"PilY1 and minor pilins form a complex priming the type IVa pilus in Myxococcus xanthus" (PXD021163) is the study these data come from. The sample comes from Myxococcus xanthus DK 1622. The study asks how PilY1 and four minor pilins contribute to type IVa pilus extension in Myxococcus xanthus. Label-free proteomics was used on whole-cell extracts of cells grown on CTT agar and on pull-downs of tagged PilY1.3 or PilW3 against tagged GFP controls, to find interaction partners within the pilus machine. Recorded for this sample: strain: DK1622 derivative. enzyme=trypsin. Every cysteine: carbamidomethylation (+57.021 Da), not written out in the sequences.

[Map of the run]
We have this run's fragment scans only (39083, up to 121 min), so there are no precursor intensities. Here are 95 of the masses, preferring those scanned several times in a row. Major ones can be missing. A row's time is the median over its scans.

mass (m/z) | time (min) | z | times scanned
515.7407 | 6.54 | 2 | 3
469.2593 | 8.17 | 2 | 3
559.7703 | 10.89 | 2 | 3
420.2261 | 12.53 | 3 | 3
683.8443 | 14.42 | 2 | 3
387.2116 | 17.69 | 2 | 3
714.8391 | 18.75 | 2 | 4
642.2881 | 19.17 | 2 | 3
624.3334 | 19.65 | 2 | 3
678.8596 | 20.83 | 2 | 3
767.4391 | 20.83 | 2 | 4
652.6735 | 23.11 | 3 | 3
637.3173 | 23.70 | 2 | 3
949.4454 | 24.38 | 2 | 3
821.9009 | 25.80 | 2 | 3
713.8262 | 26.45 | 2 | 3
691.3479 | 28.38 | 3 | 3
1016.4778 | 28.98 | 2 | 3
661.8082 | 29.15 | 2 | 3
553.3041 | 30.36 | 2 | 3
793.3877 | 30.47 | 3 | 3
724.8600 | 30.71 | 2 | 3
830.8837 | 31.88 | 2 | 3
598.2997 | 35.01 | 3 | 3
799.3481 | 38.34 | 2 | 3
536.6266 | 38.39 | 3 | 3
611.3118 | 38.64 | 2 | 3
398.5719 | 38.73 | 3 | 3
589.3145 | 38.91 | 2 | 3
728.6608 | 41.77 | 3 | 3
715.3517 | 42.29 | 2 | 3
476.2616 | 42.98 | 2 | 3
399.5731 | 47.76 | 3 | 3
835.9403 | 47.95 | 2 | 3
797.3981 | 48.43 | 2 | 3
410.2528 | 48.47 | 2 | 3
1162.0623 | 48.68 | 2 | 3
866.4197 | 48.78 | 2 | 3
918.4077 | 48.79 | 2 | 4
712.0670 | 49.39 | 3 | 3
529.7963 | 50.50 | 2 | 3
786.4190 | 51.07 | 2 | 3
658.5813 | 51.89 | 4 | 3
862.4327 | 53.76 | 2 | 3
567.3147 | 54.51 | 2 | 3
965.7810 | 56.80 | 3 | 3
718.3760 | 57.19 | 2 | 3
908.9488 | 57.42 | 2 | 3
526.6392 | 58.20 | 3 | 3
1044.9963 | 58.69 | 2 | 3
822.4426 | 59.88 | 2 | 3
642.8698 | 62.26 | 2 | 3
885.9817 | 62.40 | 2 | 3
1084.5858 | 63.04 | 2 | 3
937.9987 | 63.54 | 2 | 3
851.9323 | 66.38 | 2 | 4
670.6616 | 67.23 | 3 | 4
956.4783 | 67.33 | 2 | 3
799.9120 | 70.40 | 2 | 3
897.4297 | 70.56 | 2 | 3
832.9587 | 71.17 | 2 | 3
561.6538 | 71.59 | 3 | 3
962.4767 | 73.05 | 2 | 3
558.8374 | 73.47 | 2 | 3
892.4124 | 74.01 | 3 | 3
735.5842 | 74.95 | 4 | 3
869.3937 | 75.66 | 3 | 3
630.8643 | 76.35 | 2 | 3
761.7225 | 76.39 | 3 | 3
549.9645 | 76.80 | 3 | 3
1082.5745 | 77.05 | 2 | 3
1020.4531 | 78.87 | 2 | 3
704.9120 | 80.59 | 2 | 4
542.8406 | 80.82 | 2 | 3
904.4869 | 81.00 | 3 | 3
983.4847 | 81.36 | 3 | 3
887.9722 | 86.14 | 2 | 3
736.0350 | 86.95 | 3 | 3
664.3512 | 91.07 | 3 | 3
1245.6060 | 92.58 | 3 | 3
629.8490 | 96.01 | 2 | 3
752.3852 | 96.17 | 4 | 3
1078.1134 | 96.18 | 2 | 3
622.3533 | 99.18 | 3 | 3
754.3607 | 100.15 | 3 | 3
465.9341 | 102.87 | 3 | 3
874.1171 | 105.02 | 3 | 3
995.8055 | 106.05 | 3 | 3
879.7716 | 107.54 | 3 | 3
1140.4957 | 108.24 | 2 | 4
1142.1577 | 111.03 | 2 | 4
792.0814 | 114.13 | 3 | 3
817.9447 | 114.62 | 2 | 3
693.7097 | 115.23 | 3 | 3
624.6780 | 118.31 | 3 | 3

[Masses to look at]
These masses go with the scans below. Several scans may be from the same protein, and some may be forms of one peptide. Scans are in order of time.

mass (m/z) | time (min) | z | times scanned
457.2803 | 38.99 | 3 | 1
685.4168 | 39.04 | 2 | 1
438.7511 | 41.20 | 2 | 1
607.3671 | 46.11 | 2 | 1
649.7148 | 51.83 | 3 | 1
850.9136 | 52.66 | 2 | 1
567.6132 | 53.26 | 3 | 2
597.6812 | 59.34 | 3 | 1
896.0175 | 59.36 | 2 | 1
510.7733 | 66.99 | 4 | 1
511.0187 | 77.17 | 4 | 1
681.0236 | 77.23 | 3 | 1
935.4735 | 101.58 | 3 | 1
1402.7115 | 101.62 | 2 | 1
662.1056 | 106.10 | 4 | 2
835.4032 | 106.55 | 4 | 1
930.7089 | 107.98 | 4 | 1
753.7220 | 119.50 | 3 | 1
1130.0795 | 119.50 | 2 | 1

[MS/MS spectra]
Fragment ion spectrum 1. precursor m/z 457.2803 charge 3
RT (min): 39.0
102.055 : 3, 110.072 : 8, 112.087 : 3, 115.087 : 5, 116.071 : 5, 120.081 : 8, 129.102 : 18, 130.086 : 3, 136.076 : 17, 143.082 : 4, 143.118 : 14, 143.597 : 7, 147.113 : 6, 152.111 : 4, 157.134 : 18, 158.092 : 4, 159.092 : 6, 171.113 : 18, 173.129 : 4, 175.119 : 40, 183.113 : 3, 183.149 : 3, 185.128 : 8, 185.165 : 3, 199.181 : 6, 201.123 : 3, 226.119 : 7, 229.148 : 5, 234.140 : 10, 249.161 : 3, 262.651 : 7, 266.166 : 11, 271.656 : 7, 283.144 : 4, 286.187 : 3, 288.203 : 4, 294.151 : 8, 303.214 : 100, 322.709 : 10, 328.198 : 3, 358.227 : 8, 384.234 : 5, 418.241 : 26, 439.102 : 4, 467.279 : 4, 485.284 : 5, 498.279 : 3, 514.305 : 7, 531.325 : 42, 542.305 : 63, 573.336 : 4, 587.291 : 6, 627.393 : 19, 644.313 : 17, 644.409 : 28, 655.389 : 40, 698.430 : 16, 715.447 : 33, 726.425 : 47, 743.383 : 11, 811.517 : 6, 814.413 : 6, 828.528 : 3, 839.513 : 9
Top candidate: RLNTGLAIIDKR [confident]
Source protein: Ribose-phosphate pyrophosphokinase (prs, Q1D294)
What each peak is: 112.087 (R-17 immonium), 143.118 (int GL-28), 143.597 (y2-17^2), 152.111 (y2^2), 157.134 (int LA-28), 158.092 (y1-17), 171.113 (int GL), 175.119 (y1), 185.128 (int LA), 234.140 (b4-18^2), 262.651 (b5-18^2), 266.166 (y4^2), 271.656 (b5^2), 286.187 (y2-17), 303.214 (y2), 322.709 (y5^2), 328.198 (b6^2), 358.227 (y6^2), 384.234 (b3), 418.241 (y3), 485.284 (b4), 531.325 (y4), 542.305 (b5), 627.393 (a6), 644.409 (y5), 655.389 (b6), 698.430 (a7), 715.447 (y6), 726.425 (b7), 811.517 (a8), 828.528 (y7), 839.513 (b8)

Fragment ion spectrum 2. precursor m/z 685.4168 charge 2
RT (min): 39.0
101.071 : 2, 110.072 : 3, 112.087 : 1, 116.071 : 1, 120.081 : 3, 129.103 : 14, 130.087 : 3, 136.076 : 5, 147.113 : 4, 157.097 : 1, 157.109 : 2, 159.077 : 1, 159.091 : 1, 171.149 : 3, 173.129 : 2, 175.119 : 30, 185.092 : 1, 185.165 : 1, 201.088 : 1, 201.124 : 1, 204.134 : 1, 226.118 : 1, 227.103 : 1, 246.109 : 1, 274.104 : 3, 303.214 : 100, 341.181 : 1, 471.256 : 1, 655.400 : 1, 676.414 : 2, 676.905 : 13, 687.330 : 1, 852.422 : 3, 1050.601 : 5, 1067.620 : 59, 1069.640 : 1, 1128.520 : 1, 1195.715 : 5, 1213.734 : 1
Top candidate: RLNTGLAIIDKR [fairly confident]
Source protein: Ribose-phosphate pyrophosphokinase (prs, Q1D294)
What each peak is: 112.087 (R-17 immonium), 157.109 (y1-18), 159.077 (int TG), 175.119 (y1), 303.214 (y2), 676.414 (precursor-18^2), 676.905 (precursor-17^2), 1050.601 (b10-17), 1067.620 (b10), 1195.715 (b11), 1213.734 (y11)

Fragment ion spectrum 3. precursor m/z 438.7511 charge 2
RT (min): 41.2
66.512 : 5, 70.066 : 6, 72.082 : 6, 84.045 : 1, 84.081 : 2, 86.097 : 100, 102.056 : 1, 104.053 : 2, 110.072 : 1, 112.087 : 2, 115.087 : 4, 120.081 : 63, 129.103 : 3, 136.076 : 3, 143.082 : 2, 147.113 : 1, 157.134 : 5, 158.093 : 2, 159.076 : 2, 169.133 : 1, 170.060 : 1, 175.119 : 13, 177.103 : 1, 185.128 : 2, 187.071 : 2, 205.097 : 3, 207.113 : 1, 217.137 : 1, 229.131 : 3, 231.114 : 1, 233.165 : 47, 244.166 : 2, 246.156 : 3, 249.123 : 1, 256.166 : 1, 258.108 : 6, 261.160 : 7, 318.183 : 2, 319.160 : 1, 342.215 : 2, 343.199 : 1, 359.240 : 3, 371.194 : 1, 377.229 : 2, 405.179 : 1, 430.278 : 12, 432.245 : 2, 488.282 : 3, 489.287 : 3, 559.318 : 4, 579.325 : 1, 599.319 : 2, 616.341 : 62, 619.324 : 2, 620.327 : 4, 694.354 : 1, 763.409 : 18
Top candidate: LFGEAIAR [confident]
Source protein: Ribose-phosphate pyrophosphokinase (prs, Q1D294)
What each peak is: 84.045 (E-18 immonium), 86.097 (L/I immonium), 102.056 (E immonium), 112.087 (R-17 immonium), 120.081 (F immonium), 157.134 (int AI-28), 158.093 (y1-17), 159.076 (int GE-28), 175.119 (y1), 177.103 (int FG-28), 185.128 (int AI), 187.071 (int GE), 205.097 (int FG), 229.131 (y2-17), 233.165 (a2), 246.156 (y2), 256.166 (int AIA), 258.108 (int GEA), 261.160 (b2), 318.183 (b3), 342.215 (y3-17), 359.240 (y3), 371.194 (int GEAI), 405.179 (int FGEA), 430.278 (y4), 559.318 (y5), 599.319 (y6-17), 616.341 (y6), 763.409 (y7)

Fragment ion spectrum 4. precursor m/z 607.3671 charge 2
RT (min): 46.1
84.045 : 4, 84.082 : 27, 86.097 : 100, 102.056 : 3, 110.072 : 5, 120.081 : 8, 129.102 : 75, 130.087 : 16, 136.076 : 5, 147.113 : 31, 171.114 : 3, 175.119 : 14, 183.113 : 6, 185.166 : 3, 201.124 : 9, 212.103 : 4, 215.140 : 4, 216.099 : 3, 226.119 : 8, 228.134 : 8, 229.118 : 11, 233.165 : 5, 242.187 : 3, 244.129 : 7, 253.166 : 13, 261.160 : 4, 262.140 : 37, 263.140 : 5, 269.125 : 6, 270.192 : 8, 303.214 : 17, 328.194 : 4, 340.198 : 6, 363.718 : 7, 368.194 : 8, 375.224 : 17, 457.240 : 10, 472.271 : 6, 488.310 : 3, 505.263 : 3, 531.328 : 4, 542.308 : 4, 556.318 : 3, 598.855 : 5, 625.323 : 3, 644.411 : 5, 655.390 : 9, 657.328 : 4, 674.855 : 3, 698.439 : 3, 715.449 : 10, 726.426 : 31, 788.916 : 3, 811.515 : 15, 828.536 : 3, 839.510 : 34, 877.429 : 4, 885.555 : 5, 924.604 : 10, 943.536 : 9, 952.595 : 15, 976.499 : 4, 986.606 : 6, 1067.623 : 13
Compared with scan 1, this peptide measures about 156.10 Da lighter. The peaks in common include that scan's b5, b6, b6^2, b7 and b8. Shifted by that mass: that scan's y2 to 147.113 (y1 here), y3 to 262.140 (y2 here), y4 to 375.224 (y3 here), y5 to 488.310 (y4 here).
Top candidate: RLNTGLAIIDK [confident]
Source protein: Ribose-phosphate pyrophosphokinase (prs, Q1D294)
What each peak is: 84.082 (K-17 immonium), 86.097 (L/I immonium), 129.102 (y1-18), 130.087 (y1-17), 147.113 (y1), 171.114 (int GL), 201.124 (int ID-28), 216.099 (int NT), 228.134 (int LN), 229.118 (int ID), 244.129 (y2-18), 253.166 (b2-17), 262.140 (y2), 263.140 (b5-17^2), 270.192 (b2), 328.194 (b6^2), 363.718 (b7^2), 375.224 (y3), 488.310 (y4), 542.308 (b5), 598.855 (precursor-17^2), 655.390 (b6), 726.426 (b7), 811.515 (a8), 839.510 (b8), 924.604 (a9), 952.595 (b9), 1067.623 (b10)

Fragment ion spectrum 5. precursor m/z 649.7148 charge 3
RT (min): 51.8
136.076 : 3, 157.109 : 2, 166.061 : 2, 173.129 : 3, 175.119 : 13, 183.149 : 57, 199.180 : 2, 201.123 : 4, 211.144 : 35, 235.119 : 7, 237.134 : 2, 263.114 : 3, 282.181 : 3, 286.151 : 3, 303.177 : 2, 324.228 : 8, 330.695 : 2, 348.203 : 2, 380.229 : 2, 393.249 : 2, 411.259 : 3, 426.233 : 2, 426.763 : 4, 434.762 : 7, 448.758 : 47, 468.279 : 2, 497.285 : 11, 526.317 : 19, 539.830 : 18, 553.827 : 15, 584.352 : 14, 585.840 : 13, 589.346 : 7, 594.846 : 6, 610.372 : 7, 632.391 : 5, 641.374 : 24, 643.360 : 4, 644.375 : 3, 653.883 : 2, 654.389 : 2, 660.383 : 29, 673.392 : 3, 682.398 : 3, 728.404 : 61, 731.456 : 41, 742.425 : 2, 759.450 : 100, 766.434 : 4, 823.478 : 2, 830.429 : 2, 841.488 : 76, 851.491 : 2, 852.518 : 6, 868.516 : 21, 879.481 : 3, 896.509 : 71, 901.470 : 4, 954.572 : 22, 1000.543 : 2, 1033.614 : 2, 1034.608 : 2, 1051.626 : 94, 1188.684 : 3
Top candidate: RVVAYAVHPILSGPAIQR [confident]
Source protein: Ribose-phosphate pyrophosphokinase (prs, Q1D294)
What each peak is: 136.076 (Y immonium), 157.109 (y1-18), 173.129 (int LS-28), 175.119 (y1), 183.149 (int PI-28), 201.123 (int LS), 211.144 (int PI), 235.119 (int HP), 237.134 (int VH), 282.181 (int PAI), 286.151 (y2-17), 303.177 (y2), 324.228 (int PIL), 330.695 (b6^2), 348.203 (int HPI), 380.229 (b7^2), 411.259 (int PILS), 448.758 (b8^2), 468.279 (int PILSG), 497.285 (b9^2), 526.317 (y10^2), 553.827 (b10^2), 584.352 (y5), 585.840 (y11-18^2), 589.346 (b5), 594.846 (y11^2), 610.372 (b11^2), 632.391 (a6), 641.374 (y6), 643.360 (b6-17), 644.375 (y12^2), 653.883 (b12^2), 654.389 (b12^2 isotope), 660.383 (b6), 673.392 (b13-18^2), 682.398 (b13^2), 728.404 (y7), 731.456 (a7), 742.425 (b7-17), 759.450 (b7), 766.434 (b15^2), 823.478 (y8-18), 841.488 (y8), 868.516 (a8), 879.481 (b8-17), 896.509 (b8), 954.572 (y9), 1033.614 (y10-18), 1034.608 (y10-17), 1051.626 (y10), 1188.684 (y11)

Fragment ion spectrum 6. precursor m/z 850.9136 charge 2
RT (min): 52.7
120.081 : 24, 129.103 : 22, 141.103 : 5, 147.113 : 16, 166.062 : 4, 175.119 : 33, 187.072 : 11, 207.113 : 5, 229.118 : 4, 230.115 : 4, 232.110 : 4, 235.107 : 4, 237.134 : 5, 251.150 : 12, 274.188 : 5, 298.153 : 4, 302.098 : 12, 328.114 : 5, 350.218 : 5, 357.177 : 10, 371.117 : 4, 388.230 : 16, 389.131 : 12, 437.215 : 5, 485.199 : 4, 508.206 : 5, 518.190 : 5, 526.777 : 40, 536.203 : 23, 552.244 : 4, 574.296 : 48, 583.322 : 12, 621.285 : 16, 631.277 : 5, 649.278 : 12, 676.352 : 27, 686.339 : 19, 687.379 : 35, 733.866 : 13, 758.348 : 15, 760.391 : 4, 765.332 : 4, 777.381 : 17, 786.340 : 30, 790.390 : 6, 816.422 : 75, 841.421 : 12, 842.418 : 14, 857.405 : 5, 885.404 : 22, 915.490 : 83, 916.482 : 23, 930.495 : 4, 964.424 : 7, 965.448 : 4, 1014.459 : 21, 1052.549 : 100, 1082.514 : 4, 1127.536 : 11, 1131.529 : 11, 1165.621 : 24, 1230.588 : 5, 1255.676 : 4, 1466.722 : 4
Top candidate: FSDGEIHVEIGENVR [confident]
Source protein: Ribose-phosphate pyrophosphokinase (prs, Q1D294)
What each peak is: 120.081 (F immonium), 175.119 (y1), 187.072 (int GE), 207.113 (a2), 229.118 (int VE), 235.107 (b2), 237.134 (int HV), 251.150 (int IH), 274.188 (y2), 302.098 (int DGE), 350.218 (int IHV), 388.230 (y3), 389.131 (int SDGE), 437.215 (int GEIH), 508.206 (a5), 518.190 (b5-18), 526.777 (y9^2), 536.203 (b5), 574.296 (y5), 583.322 (y10^2), 621.285 (a6), 631.277 (b6-18), 649.278 (b6), 676.352 (y12^2), 687.379 (y6), 733.866 (y13^2), 758.348 (a7), 777.381 (y14^2), 786.340 (b7), 816.422 (y7), 885.404 (b8), 915.490 (y8), 1014.459 (b9), 1052.549 (y9), 1127.536 (b10), 1165.621 (y10), 1466.722 (y13)

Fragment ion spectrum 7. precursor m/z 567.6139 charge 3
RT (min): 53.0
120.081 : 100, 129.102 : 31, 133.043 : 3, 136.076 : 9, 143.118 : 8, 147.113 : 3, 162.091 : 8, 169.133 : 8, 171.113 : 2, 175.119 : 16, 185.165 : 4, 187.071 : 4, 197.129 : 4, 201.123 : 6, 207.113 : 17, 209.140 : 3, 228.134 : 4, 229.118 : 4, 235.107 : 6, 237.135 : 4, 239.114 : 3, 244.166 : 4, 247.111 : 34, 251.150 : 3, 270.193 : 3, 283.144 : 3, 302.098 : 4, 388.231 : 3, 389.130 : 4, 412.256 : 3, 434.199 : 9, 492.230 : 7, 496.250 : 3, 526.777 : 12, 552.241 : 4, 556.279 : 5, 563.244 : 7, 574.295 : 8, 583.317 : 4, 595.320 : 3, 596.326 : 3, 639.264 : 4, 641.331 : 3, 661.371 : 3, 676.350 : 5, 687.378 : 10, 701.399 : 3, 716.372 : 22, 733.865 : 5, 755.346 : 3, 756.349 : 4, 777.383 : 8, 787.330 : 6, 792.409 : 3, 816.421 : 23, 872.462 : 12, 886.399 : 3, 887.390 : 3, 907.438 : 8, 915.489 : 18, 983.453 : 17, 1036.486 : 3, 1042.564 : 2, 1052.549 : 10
The same neutral mass as scan 6, in a different charge state and at about the same time. Recurring here: that scan's y7, y8, y9, y9^2, y10^2, y12^2, y13^2 and y14^2.
Top candidate: FSDGEIHVEIGENVR [confident]
Source protein: Ribose-phosphate pyrophosphokinase (prs, Q1D294)
What each peak is: 120.081 (F immonium), 143.118 (int IG-28), 171.113 (int IG), 175.119 (y1), 187.071 (int GE), 201.123 (int VE-28), 207.113 (a2), 209.140 (int HV-28), 229.118 (int VE), 235.107 (b2), 237.135 (int HV), 251.150 (int IH), 302.098 (int DGE), 388.231 (y3), 389.130 (int SDGE), 434.199 (b8-18^2), 526.777 (y9^2), 556.279 (y5-18), 574.295 (y5), 583.317 (y10^2), 676.350 (y12^2), 687.378 (y6), 733.865 (y13^2), 755.346 (b14-17^2), 777.383 (y14^2), 816.421 (y7), 915.489 (y8), 1052.549 (y9)
Probably mixed in: IRFPSDVGLGIKPVSHEGSDR, charge 4, m/z 567.31; its peaks: 270.193 (b2), 563.244 (y5), 716.372 (b6), 787.330 (y7), 872.462 (b8), 886.399 (y8), 983.453 (y9), 1042.564 (b10)

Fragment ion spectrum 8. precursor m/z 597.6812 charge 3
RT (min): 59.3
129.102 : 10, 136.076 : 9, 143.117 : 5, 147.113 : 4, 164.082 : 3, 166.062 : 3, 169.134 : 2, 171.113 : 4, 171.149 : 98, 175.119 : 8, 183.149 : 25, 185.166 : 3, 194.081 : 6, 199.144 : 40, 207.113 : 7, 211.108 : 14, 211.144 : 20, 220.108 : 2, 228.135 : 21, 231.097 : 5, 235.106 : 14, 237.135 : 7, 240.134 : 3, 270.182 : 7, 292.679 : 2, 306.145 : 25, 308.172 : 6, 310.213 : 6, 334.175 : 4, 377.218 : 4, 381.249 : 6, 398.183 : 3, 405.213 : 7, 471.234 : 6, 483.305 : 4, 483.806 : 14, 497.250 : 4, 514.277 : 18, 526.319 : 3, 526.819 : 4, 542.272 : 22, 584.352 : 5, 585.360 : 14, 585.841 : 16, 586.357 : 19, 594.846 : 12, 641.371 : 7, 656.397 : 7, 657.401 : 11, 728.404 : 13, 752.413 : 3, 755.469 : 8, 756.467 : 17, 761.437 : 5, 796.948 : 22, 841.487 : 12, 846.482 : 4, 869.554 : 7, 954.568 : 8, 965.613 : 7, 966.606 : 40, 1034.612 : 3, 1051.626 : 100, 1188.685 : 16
Against scan 5, the neutral mass is about 156.10 Da lighter. The peaks in common include scan 5's y6, y7, y8, y9, y10, y10^2, y11 and y11^2.
Top candidate: VVAYAVHPILSGPAIQR [confident]
Source protein: Ribose-phosphate pyrophosphokinase (prs, Q1D294)
What each peak is: 136.076 (Y immonium), 143.117 (int VA-28), 171.113 (int VA), 171.149 (a2), 175.119 (y1), 183.149 (int PI-28), 199.144 (b2), 207.113 (int AY-28), 211.144 (int PI), 235.106 (int AY), 237.135 (int VH), 270.182 (b3), 292.679 (y5^2), 306.145 (int AYA), 308.172 (int AVH), 334.175 (int VAY), 405.213 (int VAYA), 471.234 (int YAVH), 526.319 (y10^2), 584.352 (y5), 585.841 (y11-18^2), 594.846 (y11^2), 641.371 (y6), 728.404 (y7), 761.437 (y14^2), 796.948 (y15^2), 841.487 (y8), 846.482 (y16^2), 954.568 (y9), 1051.626 (y10), 1188.685 (y11)

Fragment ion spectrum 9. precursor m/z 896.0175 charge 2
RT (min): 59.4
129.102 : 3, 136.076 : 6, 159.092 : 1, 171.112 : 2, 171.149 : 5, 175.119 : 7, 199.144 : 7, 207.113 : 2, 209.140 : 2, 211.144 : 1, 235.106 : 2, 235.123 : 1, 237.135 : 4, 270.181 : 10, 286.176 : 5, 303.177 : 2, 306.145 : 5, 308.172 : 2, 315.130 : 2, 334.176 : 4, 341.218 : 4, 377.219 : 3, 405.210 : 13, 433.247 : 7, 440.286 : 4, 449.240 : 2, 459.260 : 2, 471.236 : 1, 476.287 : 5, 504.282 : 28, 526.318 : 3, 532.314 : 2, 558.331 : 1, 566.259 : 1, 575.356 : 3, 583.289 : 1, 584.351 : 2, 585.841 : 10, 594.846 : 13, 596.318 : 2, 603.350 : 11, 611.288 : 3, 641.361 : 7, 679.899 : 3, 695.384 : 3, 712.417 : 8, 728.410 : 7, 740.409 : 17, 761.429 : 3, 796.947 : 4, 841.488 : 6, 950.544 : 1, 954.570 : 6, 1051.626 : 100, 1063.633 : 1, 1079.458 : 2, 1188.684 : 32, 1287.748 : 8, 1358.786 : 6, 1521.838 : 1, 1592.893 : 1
The same neutral mass as scan 8, in a different charge state and at about the same time. Recurring here: that scan's y8, y9, y10, y10^2, y11, y11^2, y14^2 and y15^2.
Top candidate: VVAYAVHPILSGPAIQR [confident]
Source protein: Ribose-phosphate pyrophosphokinase (prs, Q1D294)
What each peak is: 136.076 (Y immonium), 171.112 (int VA), 171.149 (a2), 175.119 (y1), 199.144 (b2), 207.113 (int AY-28), 209.140 (int VH-28), 211.144 (int PI), 235.106 (int AY), 237.135 (int VH), 270.181 (b3), 303.177 (y2), 306.145 (int AYA), 308.172 (int AVH), 334.176 (int VAY), 433.247 (b4), 471.236 (int YAVH), 476.287 (a5), 504.282 (b5), 526.318 (y10^2), 532.314 (b10^2), 575.356 (a6), 584.351 (y5), 585.841 (y11-18^2), 594.846 (y11^2), 603.350 (b6), 679.899 (y13^2), 712.417 (a7), 728.410 (y7), 740.409 (b7), 761.429 (y14^2), 796.947 (y15^2), 841.488 (y8), 950.544 (b9), 954.570 (y9), 1051.626 (y10), 1063.633 (b10), 1188.684 (y11), 1287.748 (y12), 1358.786 (y13), 1521.838 (y14), 1592.893 (y15)

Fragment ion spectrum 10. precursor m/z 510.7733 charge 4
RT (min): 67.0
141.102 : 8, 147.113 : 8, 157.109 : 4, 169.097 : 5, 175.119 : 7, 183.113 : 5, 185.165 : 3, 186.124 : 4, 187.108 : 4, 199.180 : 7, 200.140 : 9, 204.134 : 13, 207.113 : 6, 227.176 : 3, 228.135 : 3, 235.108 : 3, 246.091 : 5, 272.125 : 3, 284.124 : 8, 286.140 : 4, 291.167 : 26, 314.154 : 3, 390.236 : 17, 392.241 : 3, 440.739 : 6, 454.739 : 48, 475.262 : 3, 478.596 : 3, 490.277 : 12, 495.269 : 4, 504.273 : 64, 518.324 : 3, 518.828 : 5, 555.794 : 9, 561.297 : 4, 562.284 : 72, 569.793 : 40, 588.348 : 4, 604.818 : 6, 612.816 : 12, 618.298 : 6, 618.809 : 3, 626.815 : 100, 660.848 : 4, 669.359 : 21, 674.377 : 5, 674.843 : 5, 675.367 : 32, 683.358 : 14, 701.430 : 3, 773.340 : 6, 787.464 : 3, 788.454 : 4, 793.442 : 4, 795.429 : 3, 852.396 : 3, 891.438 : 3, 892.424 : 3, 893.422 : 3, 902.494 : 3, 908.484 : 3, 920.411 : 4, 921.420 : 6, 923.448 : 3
Top candidate: RPRPNASEVMNLIGDVSGK [confident]
Source protein: Ribose-phosphate pyrophosphokinase (prs, Q1D294)
What each peak is: 147.113 (y1), 186.124 (y2-18), 187.108 (y2-17), 199.180 (int LI-28), 200.140 (int NL-28), 204.134 (y2), 227.176 (int LI), 228.135 (int NL), 246.091 (int MN), 272.125 (int GDV), 286.140 (int IGD), 291.167 (y3), 390.236 (y4), 454.739 (b8^2), 495.269 (b9-18^2), 504.273 (b9^2), 562.284 (y6), 569.793 (b10^2), 618.298 (b11-17^2), 626.815 (b11^2), 674.843 (y13^2), 675.367 (y7), 683.358 (b12^2), 788.454 (y8), 891.438 (b8-17), 902.494 (y9)

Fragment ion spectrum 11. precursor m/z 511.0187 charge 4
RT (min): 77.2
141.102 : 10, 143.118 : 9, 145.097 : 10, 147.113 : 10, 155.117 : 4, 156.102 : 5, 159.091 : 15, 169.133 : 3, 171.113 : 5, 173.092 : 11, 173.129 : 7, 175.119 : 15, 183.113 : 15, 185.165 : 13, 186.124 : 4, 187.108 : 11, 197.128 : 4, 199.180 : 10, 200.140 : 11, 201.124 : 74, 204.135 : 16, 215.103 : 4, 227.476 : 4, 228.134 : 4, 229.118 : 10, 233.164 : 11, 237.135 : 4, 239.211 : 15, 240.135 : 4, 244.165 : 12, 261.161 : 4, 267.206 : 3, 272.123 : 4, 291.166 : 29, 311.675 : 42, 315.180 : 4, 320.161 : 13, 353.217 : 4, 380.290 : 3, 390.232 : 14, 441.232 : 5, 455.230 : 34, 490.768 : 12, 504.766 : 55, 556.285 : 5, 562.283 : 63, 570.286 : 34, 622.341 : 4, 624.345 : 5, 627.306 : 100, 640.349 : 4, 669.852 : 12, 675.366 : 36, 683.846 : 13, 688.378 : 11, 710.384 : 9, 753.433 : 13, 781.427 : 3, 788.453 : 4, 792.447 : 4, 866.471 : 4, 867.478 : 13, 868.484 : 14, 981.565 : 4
Relative to scan 10, the neutral mass is about 0.98 Da heavier. Shared peaks include scan 10's y1, y2, y3, y4, y6, y7 and y8. Moved by the same mass, divided by the ion's charge: that scan's b8^2 to 455.230, b9^2 to 504.766, b10^2 to 570.286, b11^2 to 627.306, b12^2 to 683.846.
Top candidate: RPRPN(deam)ASEVMNLIGDVSGK [fairly confident]
Source protein: Ribose-phosphate pyrophosphokinase (prs, Q1D294)
What each peak is: 143.118 (int IG-28), 147.113 (y1), 171.113 (int IG), 186.124 (y2-18), 187.108 (y2-17), 200.140 (int NL-28), 201.124 (int EV-28), 204.135 (y2), 215.103 (int DV), 228.134 (int NL), 229.118 (int EV), 237.135 (b2-17), 272.123 (int GDV), 291.166 (y3), 311.675 (b5^2), 390.232 (y4), 455.230 (b8^2), 504.766 (b9^2), 562.283 (y6), 570.286 (b10^2), 622.341 (b5), 627.306 (b11^2), 675.366 (y7), 683.846 (b12^2), 788.453 (y8)

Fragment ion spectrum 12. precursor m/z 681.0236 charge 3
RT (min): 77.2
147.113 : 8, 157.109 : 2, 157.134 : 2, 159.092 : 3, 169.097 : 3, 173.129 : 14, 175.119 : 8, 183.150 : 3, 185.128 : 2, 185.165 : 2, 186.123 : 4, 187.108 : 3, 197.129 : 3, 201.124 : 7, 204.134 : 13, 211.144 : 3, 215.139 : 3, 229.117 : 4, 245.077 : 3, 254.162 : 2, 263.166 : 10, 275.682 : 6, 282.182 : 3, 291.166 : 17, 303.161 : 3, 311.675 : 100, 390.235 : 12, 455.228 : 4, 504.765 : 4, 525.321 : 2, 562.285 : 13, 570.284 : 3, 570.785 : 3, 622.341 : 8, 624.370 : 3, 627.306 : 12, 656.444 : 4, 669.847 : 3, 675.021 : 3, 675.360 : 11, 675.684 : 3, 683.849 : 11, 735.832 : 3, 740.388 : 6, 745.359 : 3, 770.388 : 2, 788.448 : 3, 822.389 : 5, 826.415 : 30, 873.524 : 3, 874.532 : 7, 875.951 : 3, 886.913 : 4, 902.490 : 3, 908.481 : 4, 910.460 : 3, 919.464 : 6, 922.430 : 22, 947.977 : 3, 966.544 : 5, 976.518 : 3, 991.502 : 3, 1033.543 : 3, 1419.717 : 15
Same neutral mass as scan 11, at another charge and at about the same time. Shared peaks include that scan's b12^2, y1, y2, y3, y4, y6, y7 and y8.
Top candidate: RPRPN(deam)ASEVMNLIGDVSGK [confident]
Source protein: Ribose-phosphate pyrophosphokinase (prs, Q1D294)
What each peak is: 147.113 (y1), 186.123 (y2-18), 187.108 (y2-17), 201.124 (int EV-28), 204.134 (y2), 229.117 (int EV), 254.162 (b2), 291.166 (y3), 303.161 (b5-17^2), 311.675 (b5^2), 390.235 (y4), 455.228 (b8^2), 504.765 (b9^2), 562.285 (y6), 570.284 (b10^2), 570.785 (b10^2 isotope), 622.341 (b5), 627.306 (b11^2), 675.021 (precursor-18^3), 675.360 (y7), 683.849 (b12^2), 740.388 (b13^2), 788.448 (y8), 826.415 (b15^2), 875.951 (b16^2), 902.490 (y9), 910.460 (b17-18^2), 919.464 (b17^2), 947.977 (b18^2), 991.502 (b9-17), 1033.543 (y10), 1419.717 (y14)

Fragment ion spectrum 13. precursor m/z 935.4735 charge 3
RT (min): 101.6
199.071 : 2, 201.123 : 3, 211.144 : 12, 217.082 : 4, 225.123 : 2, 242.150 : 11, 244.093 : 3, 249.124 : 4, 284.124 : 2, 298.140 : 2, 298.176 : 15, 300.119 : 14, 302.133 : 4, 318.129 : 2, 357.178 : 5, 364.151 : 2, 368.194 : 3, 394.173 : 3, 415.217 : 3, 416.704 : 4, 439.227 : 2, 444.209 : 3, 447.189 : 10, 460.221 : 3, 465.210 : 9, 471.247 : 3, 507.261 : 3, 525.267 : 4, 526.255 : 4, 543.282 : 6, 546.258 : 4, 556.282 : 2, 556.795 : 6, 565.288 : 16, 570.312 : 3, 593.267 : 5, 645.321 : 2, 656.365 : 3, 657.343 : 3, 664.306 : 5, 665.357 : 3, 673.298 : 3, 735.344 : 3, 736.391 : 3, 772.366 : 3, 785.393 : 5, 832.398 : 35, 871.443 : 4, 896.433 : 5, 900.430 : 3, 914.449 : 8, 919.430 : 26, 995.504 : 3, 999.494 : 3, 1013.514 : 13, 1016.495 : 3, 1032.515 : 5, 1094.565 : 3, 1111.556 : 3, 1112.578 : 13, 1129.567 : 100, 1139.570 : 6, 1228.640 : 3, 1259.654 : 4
Top candidate: IQDSVLEEVVFTDTVPLSPAAQACSK [confident]
Source protein: Ribose-phosphate pyrophosphokinase (prs, Q1D294)
What each peak is: 199.071 (int TD-18), 201.123 (int TV), 211.144 (int PL), 217.082 (int TD), 225.123 (b2-17), 242.150 (b2), 244.093 (int QD), 249.124 (int FT), 284.124 (int DSV-18), 298.176 (int TVP), 300.119 (int TDT-18), 302.133 (int DSV), 318.129 (int TDT), 357.178 (b3), 364.151 (int FTD), 368.194 (int PAAQ), 394.173 (y3), 415.217 (int DSVL), 416.704 (y8^2), 439.227 (int PAAQA), 444.209 (b4), 460.221 (y9^2), 465.210 (y4), 471.247 (int VLEE), 525.267 (b5-18), 526.255 (b5-17), 543.282 (b5), 556.282 (y11-18^2), 565.288 (y11^2), 593.267 (y5), 656.365 (b6), 664.306 (y6), 735.344 (y7), 785.393 (b7), 832.398 (y8), 896.433 (b8-18), 914.449 (b8), 919.430 (y9), 995.504 (b9-18), 1013.514 (b9), 1032.515 (y10), 1094.565 (b10-18), 1111.556 (y11-18), 1112.578 (b10), 1129.567 (y11), 1228.640 (y12), 1259.654 (b11)

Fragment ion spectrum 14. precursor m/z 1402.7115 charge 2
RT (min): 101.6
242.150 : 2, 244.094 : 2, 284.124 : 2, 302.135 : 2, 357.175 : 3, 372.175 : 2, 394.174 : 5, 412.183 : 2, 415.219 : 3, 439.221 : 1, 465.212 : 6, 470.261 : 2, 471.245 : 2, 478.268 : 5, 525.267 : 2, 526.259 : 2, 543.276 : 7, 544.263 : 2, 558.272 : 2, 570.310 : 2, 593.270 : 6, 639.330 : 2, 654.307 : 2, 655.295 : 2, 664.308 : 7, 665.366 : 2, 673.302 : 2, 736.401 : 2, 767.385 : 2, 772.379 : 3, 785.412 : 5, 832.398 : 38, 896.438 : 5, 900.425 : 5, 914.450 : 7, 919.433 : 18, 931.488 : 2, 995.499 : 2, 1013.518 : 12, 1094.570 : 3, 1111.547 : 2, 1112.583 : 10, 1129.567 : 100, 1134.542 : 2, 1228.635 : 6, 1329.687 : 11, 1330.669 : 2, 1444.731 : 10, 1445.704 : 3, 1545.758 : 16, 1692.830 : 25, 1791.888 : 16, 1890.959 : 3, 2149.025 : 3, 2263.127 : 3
The same neutral mass as scan 13, at another charge and at about the same time. The peaks in common include scan 13's y3, y4, y5, y6, y8, y9, y11 and y12.
Top candidate: IQDSVLEEVVFTDTVPLSPAAQACSK [confident]
Source protein: Ribose-phosphate pyrophosphokinase (prs, Q1D294)
What each peak is: 242.150 (b2), 244.094 (int QD), 284.124 (int DSV-18), 302.135 (int DSV), 357.175 (b3), 372.175 (int LEE), 394.174 (y3), 415.219 (int DSVL), 465.212 (y4), 471.245 (int VLEE), 525.267 (b5-18), 526.259 (b5-17), 543.276 (b5), 593.270 (y5), 639.330 (b6-17), 664.308 (y6), 767.385 (b7-18), 785.412 (b7), 832.398 (y8), 896.438 (y17^2), 914.450 (b8), 919.433 (y9), 995.499 (b9-18), 1013.518 (b9), 1094.570 (b10-18), 1111.547 (y11-18), 1112.583 (b10), 1129.567 (y11), 1228.635 (y12), 1329.687 (y13), 1444.731 (y14), 1545.758 (y15), 1692.830 (y16), 1791.888 (y17), 1890.959 (y18), 2149.025 (y20)

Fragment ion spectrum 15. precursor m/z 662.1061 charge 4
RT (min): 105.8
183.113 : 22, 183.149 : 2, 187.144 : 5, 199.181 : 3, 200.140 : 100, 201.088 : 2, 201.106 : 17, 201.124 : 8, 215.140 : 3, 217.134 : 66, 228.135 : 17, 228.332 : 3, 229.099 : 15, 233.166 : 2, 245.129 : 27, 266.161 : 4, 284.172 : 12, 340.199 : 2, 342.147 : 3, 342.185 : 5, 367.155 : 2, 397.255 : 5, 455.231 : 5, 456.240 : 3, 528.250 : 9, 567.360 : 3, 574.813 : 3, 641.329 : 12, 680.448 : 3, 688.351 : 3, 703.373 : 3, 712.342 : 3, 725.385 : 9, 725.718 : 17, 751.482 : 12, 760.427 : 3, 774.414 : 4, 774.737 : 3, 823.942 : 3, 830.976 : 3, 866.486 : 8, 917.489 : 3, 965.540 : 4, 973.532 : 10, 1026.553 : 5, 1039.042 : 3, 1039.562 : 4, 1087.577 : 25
Top candidate: unknown

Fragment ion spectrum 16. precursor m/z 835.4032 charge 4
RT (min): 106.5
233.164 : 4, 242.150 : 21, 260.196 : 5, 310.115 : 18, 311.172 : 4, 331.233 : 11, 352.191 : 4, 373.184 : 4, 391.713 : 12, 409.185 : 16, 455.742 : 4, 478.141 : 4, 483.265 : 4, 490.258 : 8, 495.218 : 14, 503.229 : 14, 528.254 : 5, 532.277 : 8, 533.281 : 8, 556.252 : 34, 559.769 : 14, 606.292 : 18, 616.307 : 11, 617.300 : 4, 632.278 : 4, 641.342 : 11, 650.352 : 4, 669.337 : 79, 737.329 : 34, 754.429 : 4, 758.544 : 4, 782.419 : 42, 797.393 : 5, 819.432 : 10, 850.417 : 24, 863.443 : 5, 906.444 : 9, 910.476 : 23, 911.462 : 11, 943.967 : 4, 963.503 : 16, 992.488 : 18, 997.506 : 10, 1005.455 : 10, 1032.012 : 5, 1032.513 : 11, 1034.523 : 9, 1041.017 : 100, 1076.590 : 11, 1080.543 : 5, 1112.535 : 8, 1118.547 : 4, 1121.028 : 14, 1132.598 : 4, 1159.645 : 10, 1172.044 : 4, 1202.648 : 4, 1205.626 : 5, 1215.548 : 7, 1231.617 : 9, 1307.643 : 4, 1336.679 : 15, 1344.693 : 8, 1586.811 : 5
Top candidate: GHDVFILQSTCPPANDHLMELLIMCDALK [confident]
Source protein: Ribose-phosphate pyrophosphokinase (prs, Q1D294)
What each peak is: 242.150 (int LQ), 260.196 (y2), 310.115 (b3), 331.233 (y3), 391.713 (b7^2), 409.185 (b4), 455.742 (b8^2), 478.141 (int MCDA), 490.258 (b9-18^2), 495.218 (int PPAND), 528.254 (a5), 556.252 (b5), 606.292 (y5), 632.278 (int PPANDH), 641.342 (a6), 669.337 (b6), 737.329 (y6), 754.429 (a7), 782.419 (b7), 850.417 (y7), 910.476 (b8), 943.967 (y16^2), 963.503 (y8), 992.488 (y17^2), 997.506 (b9), 1032.012 (y18-18^2), 1032.513 (y18-17^2), 1041.017 (y18^2), 1076.590 (y9), 1080.543 (b10-18), 1121.028 (y19^2), 1205.626 (y10), 1336.679 (y11), 1586.811 (y13)

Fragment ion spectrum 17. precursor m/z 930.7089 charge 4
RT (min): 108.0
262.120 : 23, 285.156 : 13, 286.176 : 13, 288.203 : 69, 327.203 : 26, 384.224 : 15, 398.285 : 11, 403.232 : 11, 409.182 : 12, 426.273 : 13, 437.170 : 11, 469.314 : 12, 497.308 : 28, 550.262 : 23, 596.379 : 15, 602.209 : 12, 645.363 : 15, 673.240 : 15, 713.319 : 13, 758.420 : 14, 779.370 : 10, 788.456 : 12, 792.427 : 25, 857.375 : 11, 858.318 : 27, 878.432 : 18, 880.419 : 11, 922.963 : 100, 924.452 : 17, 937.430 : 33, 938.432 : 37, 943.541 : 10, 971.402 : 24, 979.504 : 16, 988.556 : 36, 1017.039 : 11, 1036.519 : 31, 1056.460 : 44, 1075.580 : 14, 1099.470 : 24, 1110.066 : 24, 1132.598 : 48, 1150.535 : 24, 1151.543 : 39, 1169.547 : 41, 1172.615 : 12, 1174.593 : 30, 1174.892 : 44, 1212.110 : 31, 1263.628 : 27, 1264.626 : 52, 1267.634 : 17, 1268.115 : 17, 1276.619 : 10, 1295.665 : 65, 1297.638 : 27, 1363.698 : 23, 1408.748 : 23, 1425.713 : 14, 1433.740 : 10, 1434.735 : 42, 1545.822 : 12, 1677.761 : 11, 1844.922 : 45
Top candidate: VVSMDMHAGQIQGFFNIPSDHLYGSPVFLEDLR [confident]
Source protein: Ribose-phosphate pyrophosphokinase (prs, Q1D294)
What each peak is: 262.120 (int FN), 286.176 (b3), 288.203 (y2), 403.232 (y3), 550.262 (int PSDHL), 645.363 (y5), 792.427 (y6), 922.963 (y16^2), 979.504 (y17^2), 988.556 (y8), 1036.519 (y18^2), 1056.460 (b10), 1075.580 (y9), 1110.066 (y19^2), 1132.598 (y10), 1151.543 (b11-18), 1169.547 (b11), 1174.593 (y20-18^2), 1212.110 (y21^2), 1267.634 (y22-17^2), 1295.665 (y11), 1408.748 (y12), 1545.822 (y13), 1844.922 (y16)
Probably mixed in: LVGGVAVINVGAATETEMK, charge 2, m/z 930.00; its peaks: 327.203 (b4), 426.273 (b5), 497.308 (b6), 596.379 (b7), 937.430 (y9), 1150.535 (y11), 1263.628 (y12), 1433.740 (y14)

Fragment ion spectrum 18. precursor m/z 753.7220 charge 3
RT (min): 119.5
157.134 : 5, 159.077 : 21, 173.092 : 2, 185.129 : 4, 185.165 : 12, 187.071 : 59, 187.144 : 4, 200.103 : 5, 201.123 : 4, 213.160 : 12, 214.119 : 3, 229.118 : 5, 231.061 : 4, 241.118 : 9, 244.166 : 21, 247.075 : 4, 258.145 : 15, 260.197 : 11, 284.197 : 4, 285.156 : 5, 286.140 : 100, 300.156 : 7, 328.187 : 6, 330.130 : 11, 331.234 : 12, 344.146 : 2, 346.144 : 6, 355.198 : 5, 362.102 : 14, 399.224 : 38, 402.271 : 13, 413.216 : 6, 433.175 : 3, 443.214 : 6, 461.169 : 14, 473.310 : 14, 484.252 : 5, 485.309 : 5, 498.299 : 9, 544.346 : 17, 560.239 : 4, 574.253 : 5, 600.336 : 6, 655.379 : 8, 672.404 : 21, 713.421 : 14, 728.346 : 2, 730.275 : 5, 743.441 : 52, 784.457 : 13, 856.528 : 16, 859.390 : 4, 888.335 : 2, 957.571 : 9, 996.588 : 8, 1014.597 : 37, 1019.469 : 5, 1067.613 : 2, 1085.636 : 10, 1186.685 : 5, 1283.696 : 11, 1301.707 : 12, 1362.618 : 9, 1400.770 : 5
Top candidate: DAVLVDDMVDTAGTLAQAAAALK [confident]
Source protein: Ribose-phosphate pyrophosphokinase (prs, Q1D294)
What each peak is: 157.134 (int LA-28), 159.077 (a2), 173.092 (int TA), 185.129 (int LA), 185.165 (int VL-28), 187.071 (b2), 200.103 (int AQ), 213.160 (int VL), 214.119 (int AAA), 231.061 (int DD), 247.075 (int DM), 258.145 (a3), 260.197 (y2), 284.197 (int AVL), 285.156 (int AAAA), 286.140 (b3), 328.187 (int LVD), 330.130 (int VDD), 331.234 (y3), 346.144 (int DMV), 362.102 (int DDM), 399.224 (b4), 402.271 (y4), 443.214 (int LVDD), 461.169 (int VDDM), 473.310 (y5), 544.346 (y6), 655.379 (y7-17), 672.404 (y7), 728.346 (b7), 743.441 (y8), 856.528 (y9), 859.390 (b8), 957.571 (y10), 996.588 (y11-18), 1014.597 (y11), 1067.613 (y12-18), 1085.636 (y12), 1186.685 (y13), 1283.696 (y14-18), 1301.707 (y14), 1400.770 (y15)

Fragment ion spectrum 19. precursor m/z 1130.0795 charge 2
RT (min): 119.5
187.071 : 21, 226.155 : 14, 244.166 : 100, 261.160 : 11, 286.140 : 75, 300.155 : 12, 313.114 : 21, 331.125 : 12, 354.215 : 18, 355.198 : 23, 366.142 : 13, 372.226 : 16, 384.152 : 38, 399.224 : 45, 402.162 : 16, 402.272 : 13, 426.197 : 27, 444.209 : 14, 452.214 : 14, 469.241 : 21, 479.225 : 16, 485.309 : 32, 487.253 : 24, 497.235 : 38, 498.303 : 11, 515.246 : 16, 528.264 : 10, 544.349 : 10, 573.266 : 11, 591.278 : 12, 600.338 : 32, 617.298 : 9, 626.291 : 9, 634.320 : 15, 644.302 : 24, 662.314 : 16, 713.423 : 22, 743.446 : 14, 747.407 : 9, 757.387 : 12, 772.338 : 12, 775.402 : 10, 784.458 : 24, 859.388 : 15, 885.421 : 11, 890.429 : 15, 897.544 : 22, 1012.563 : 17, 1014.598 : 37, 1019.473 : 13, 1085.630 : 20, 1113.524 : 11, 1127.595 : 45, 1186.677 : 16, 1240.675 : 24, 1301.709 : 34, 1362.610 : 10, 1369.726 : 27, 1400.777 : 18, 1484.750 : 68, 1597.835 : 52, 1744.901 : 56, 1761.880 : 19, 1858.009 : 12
Same neutral mass as scan 18, at another charge and at about the same time. Recurring here: that scan's y4, y6, y8, y11, y12, y13, y14 and y15.
Top candidate: DAVLVDDMVDTAGTLAQAAAALK [confident]
Source protein: Ribose-phosphate pyrophosphokinase (prs, Q1D294)
What each peak is: 187.071 (b2), 286.140 (b3), 399.224 (b4), 402.272 (y4), 544.349 (y6), 743.446 (y8), 859.388 (b8), 1014.598 (y11), 1085.630 (y12), 1186.677 (y13), 1301.709 (y14), 1400.777 (y15), 1761.880 (y18)
Probably mixed in: ANGGTLFLDEIDDLALDLQPK, charge 2, m/z 1129.58; its peaks: 244.166 (y2), 372.226 (y3), 485.309 (y4), 600.338 (y5), 713.423 (y6), 784.458 (y7), 897.544 (y8), 1012.563 (y9), 1127.595 (y10), 1240.675 (y11), 1369.726 (y12), 1484.750 (y13), 1597.835 (y14), 1744.901 (y15)

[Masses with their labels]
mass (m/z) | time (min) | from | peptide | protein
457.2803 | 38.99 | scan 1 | RLNTGLAIIDKR | prs
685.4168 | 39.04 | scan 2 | RLNTGLAIIDKR | prs
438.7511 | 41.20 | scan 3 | LFGEAIAR | prs
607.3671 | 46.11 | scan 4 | RLNTGLAIIDK | prs
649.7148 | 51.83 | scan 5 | RVVAYAVHPILSGPAIQR | prs
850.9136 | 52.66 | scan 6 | FSDGEIHVEIGENVR | prs
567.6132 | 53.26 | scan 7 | FSDGEIHVEIGENVR | prs
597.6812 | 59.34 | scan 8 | VVAYAVHPILSGPAIQR | prs
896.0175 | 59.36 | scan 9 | VVAYAVHPILSGPAIQR | prs
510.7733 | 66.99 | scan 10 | RPRPNASEVMNLIGDVSGK | prs
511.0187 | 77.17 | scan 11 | RPRPN(deam)ASEVMNLIGDVSGK | prs
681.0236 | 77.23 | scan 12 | RPRPN(deam)ASEVMNLIGDVSGK | prs
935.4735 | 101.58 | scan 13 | IQDSVLEEVVFTDTVPLSPAAQACSK | prs
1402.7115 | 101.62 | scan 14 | IQDSVLEEVVFTDTVPLSPAAQACSK | prs
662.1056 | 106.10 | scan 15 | not assigned | -
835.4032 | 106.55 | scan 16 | GHDVFILQSTCPPANDHLMELLIMCDALK | prs
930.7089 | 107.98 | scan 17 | VVSMDMHAGQIQGFFNIPSDHLYGSPVFLEDLR | prs
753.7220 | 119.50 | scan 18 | DAVLVDDMVDTAGTLAQAAAALK | prs
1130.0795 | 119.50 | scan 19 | DAVLVDDMVDTAGTLAQAAAALK | prs

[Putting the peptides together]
- Scans 1, 2, 3, 4, 5, 6, 7, 8, 9, 10, 11, 12, 13, 14, 16, 17, 18 and 19: 11 peptides of Ribose-phosphate pyrophosphokinase (prs, Q1D294). These scans cover residues 37-80, 126-158, 186-239, 245-288 and 297-304 of its 316 residues.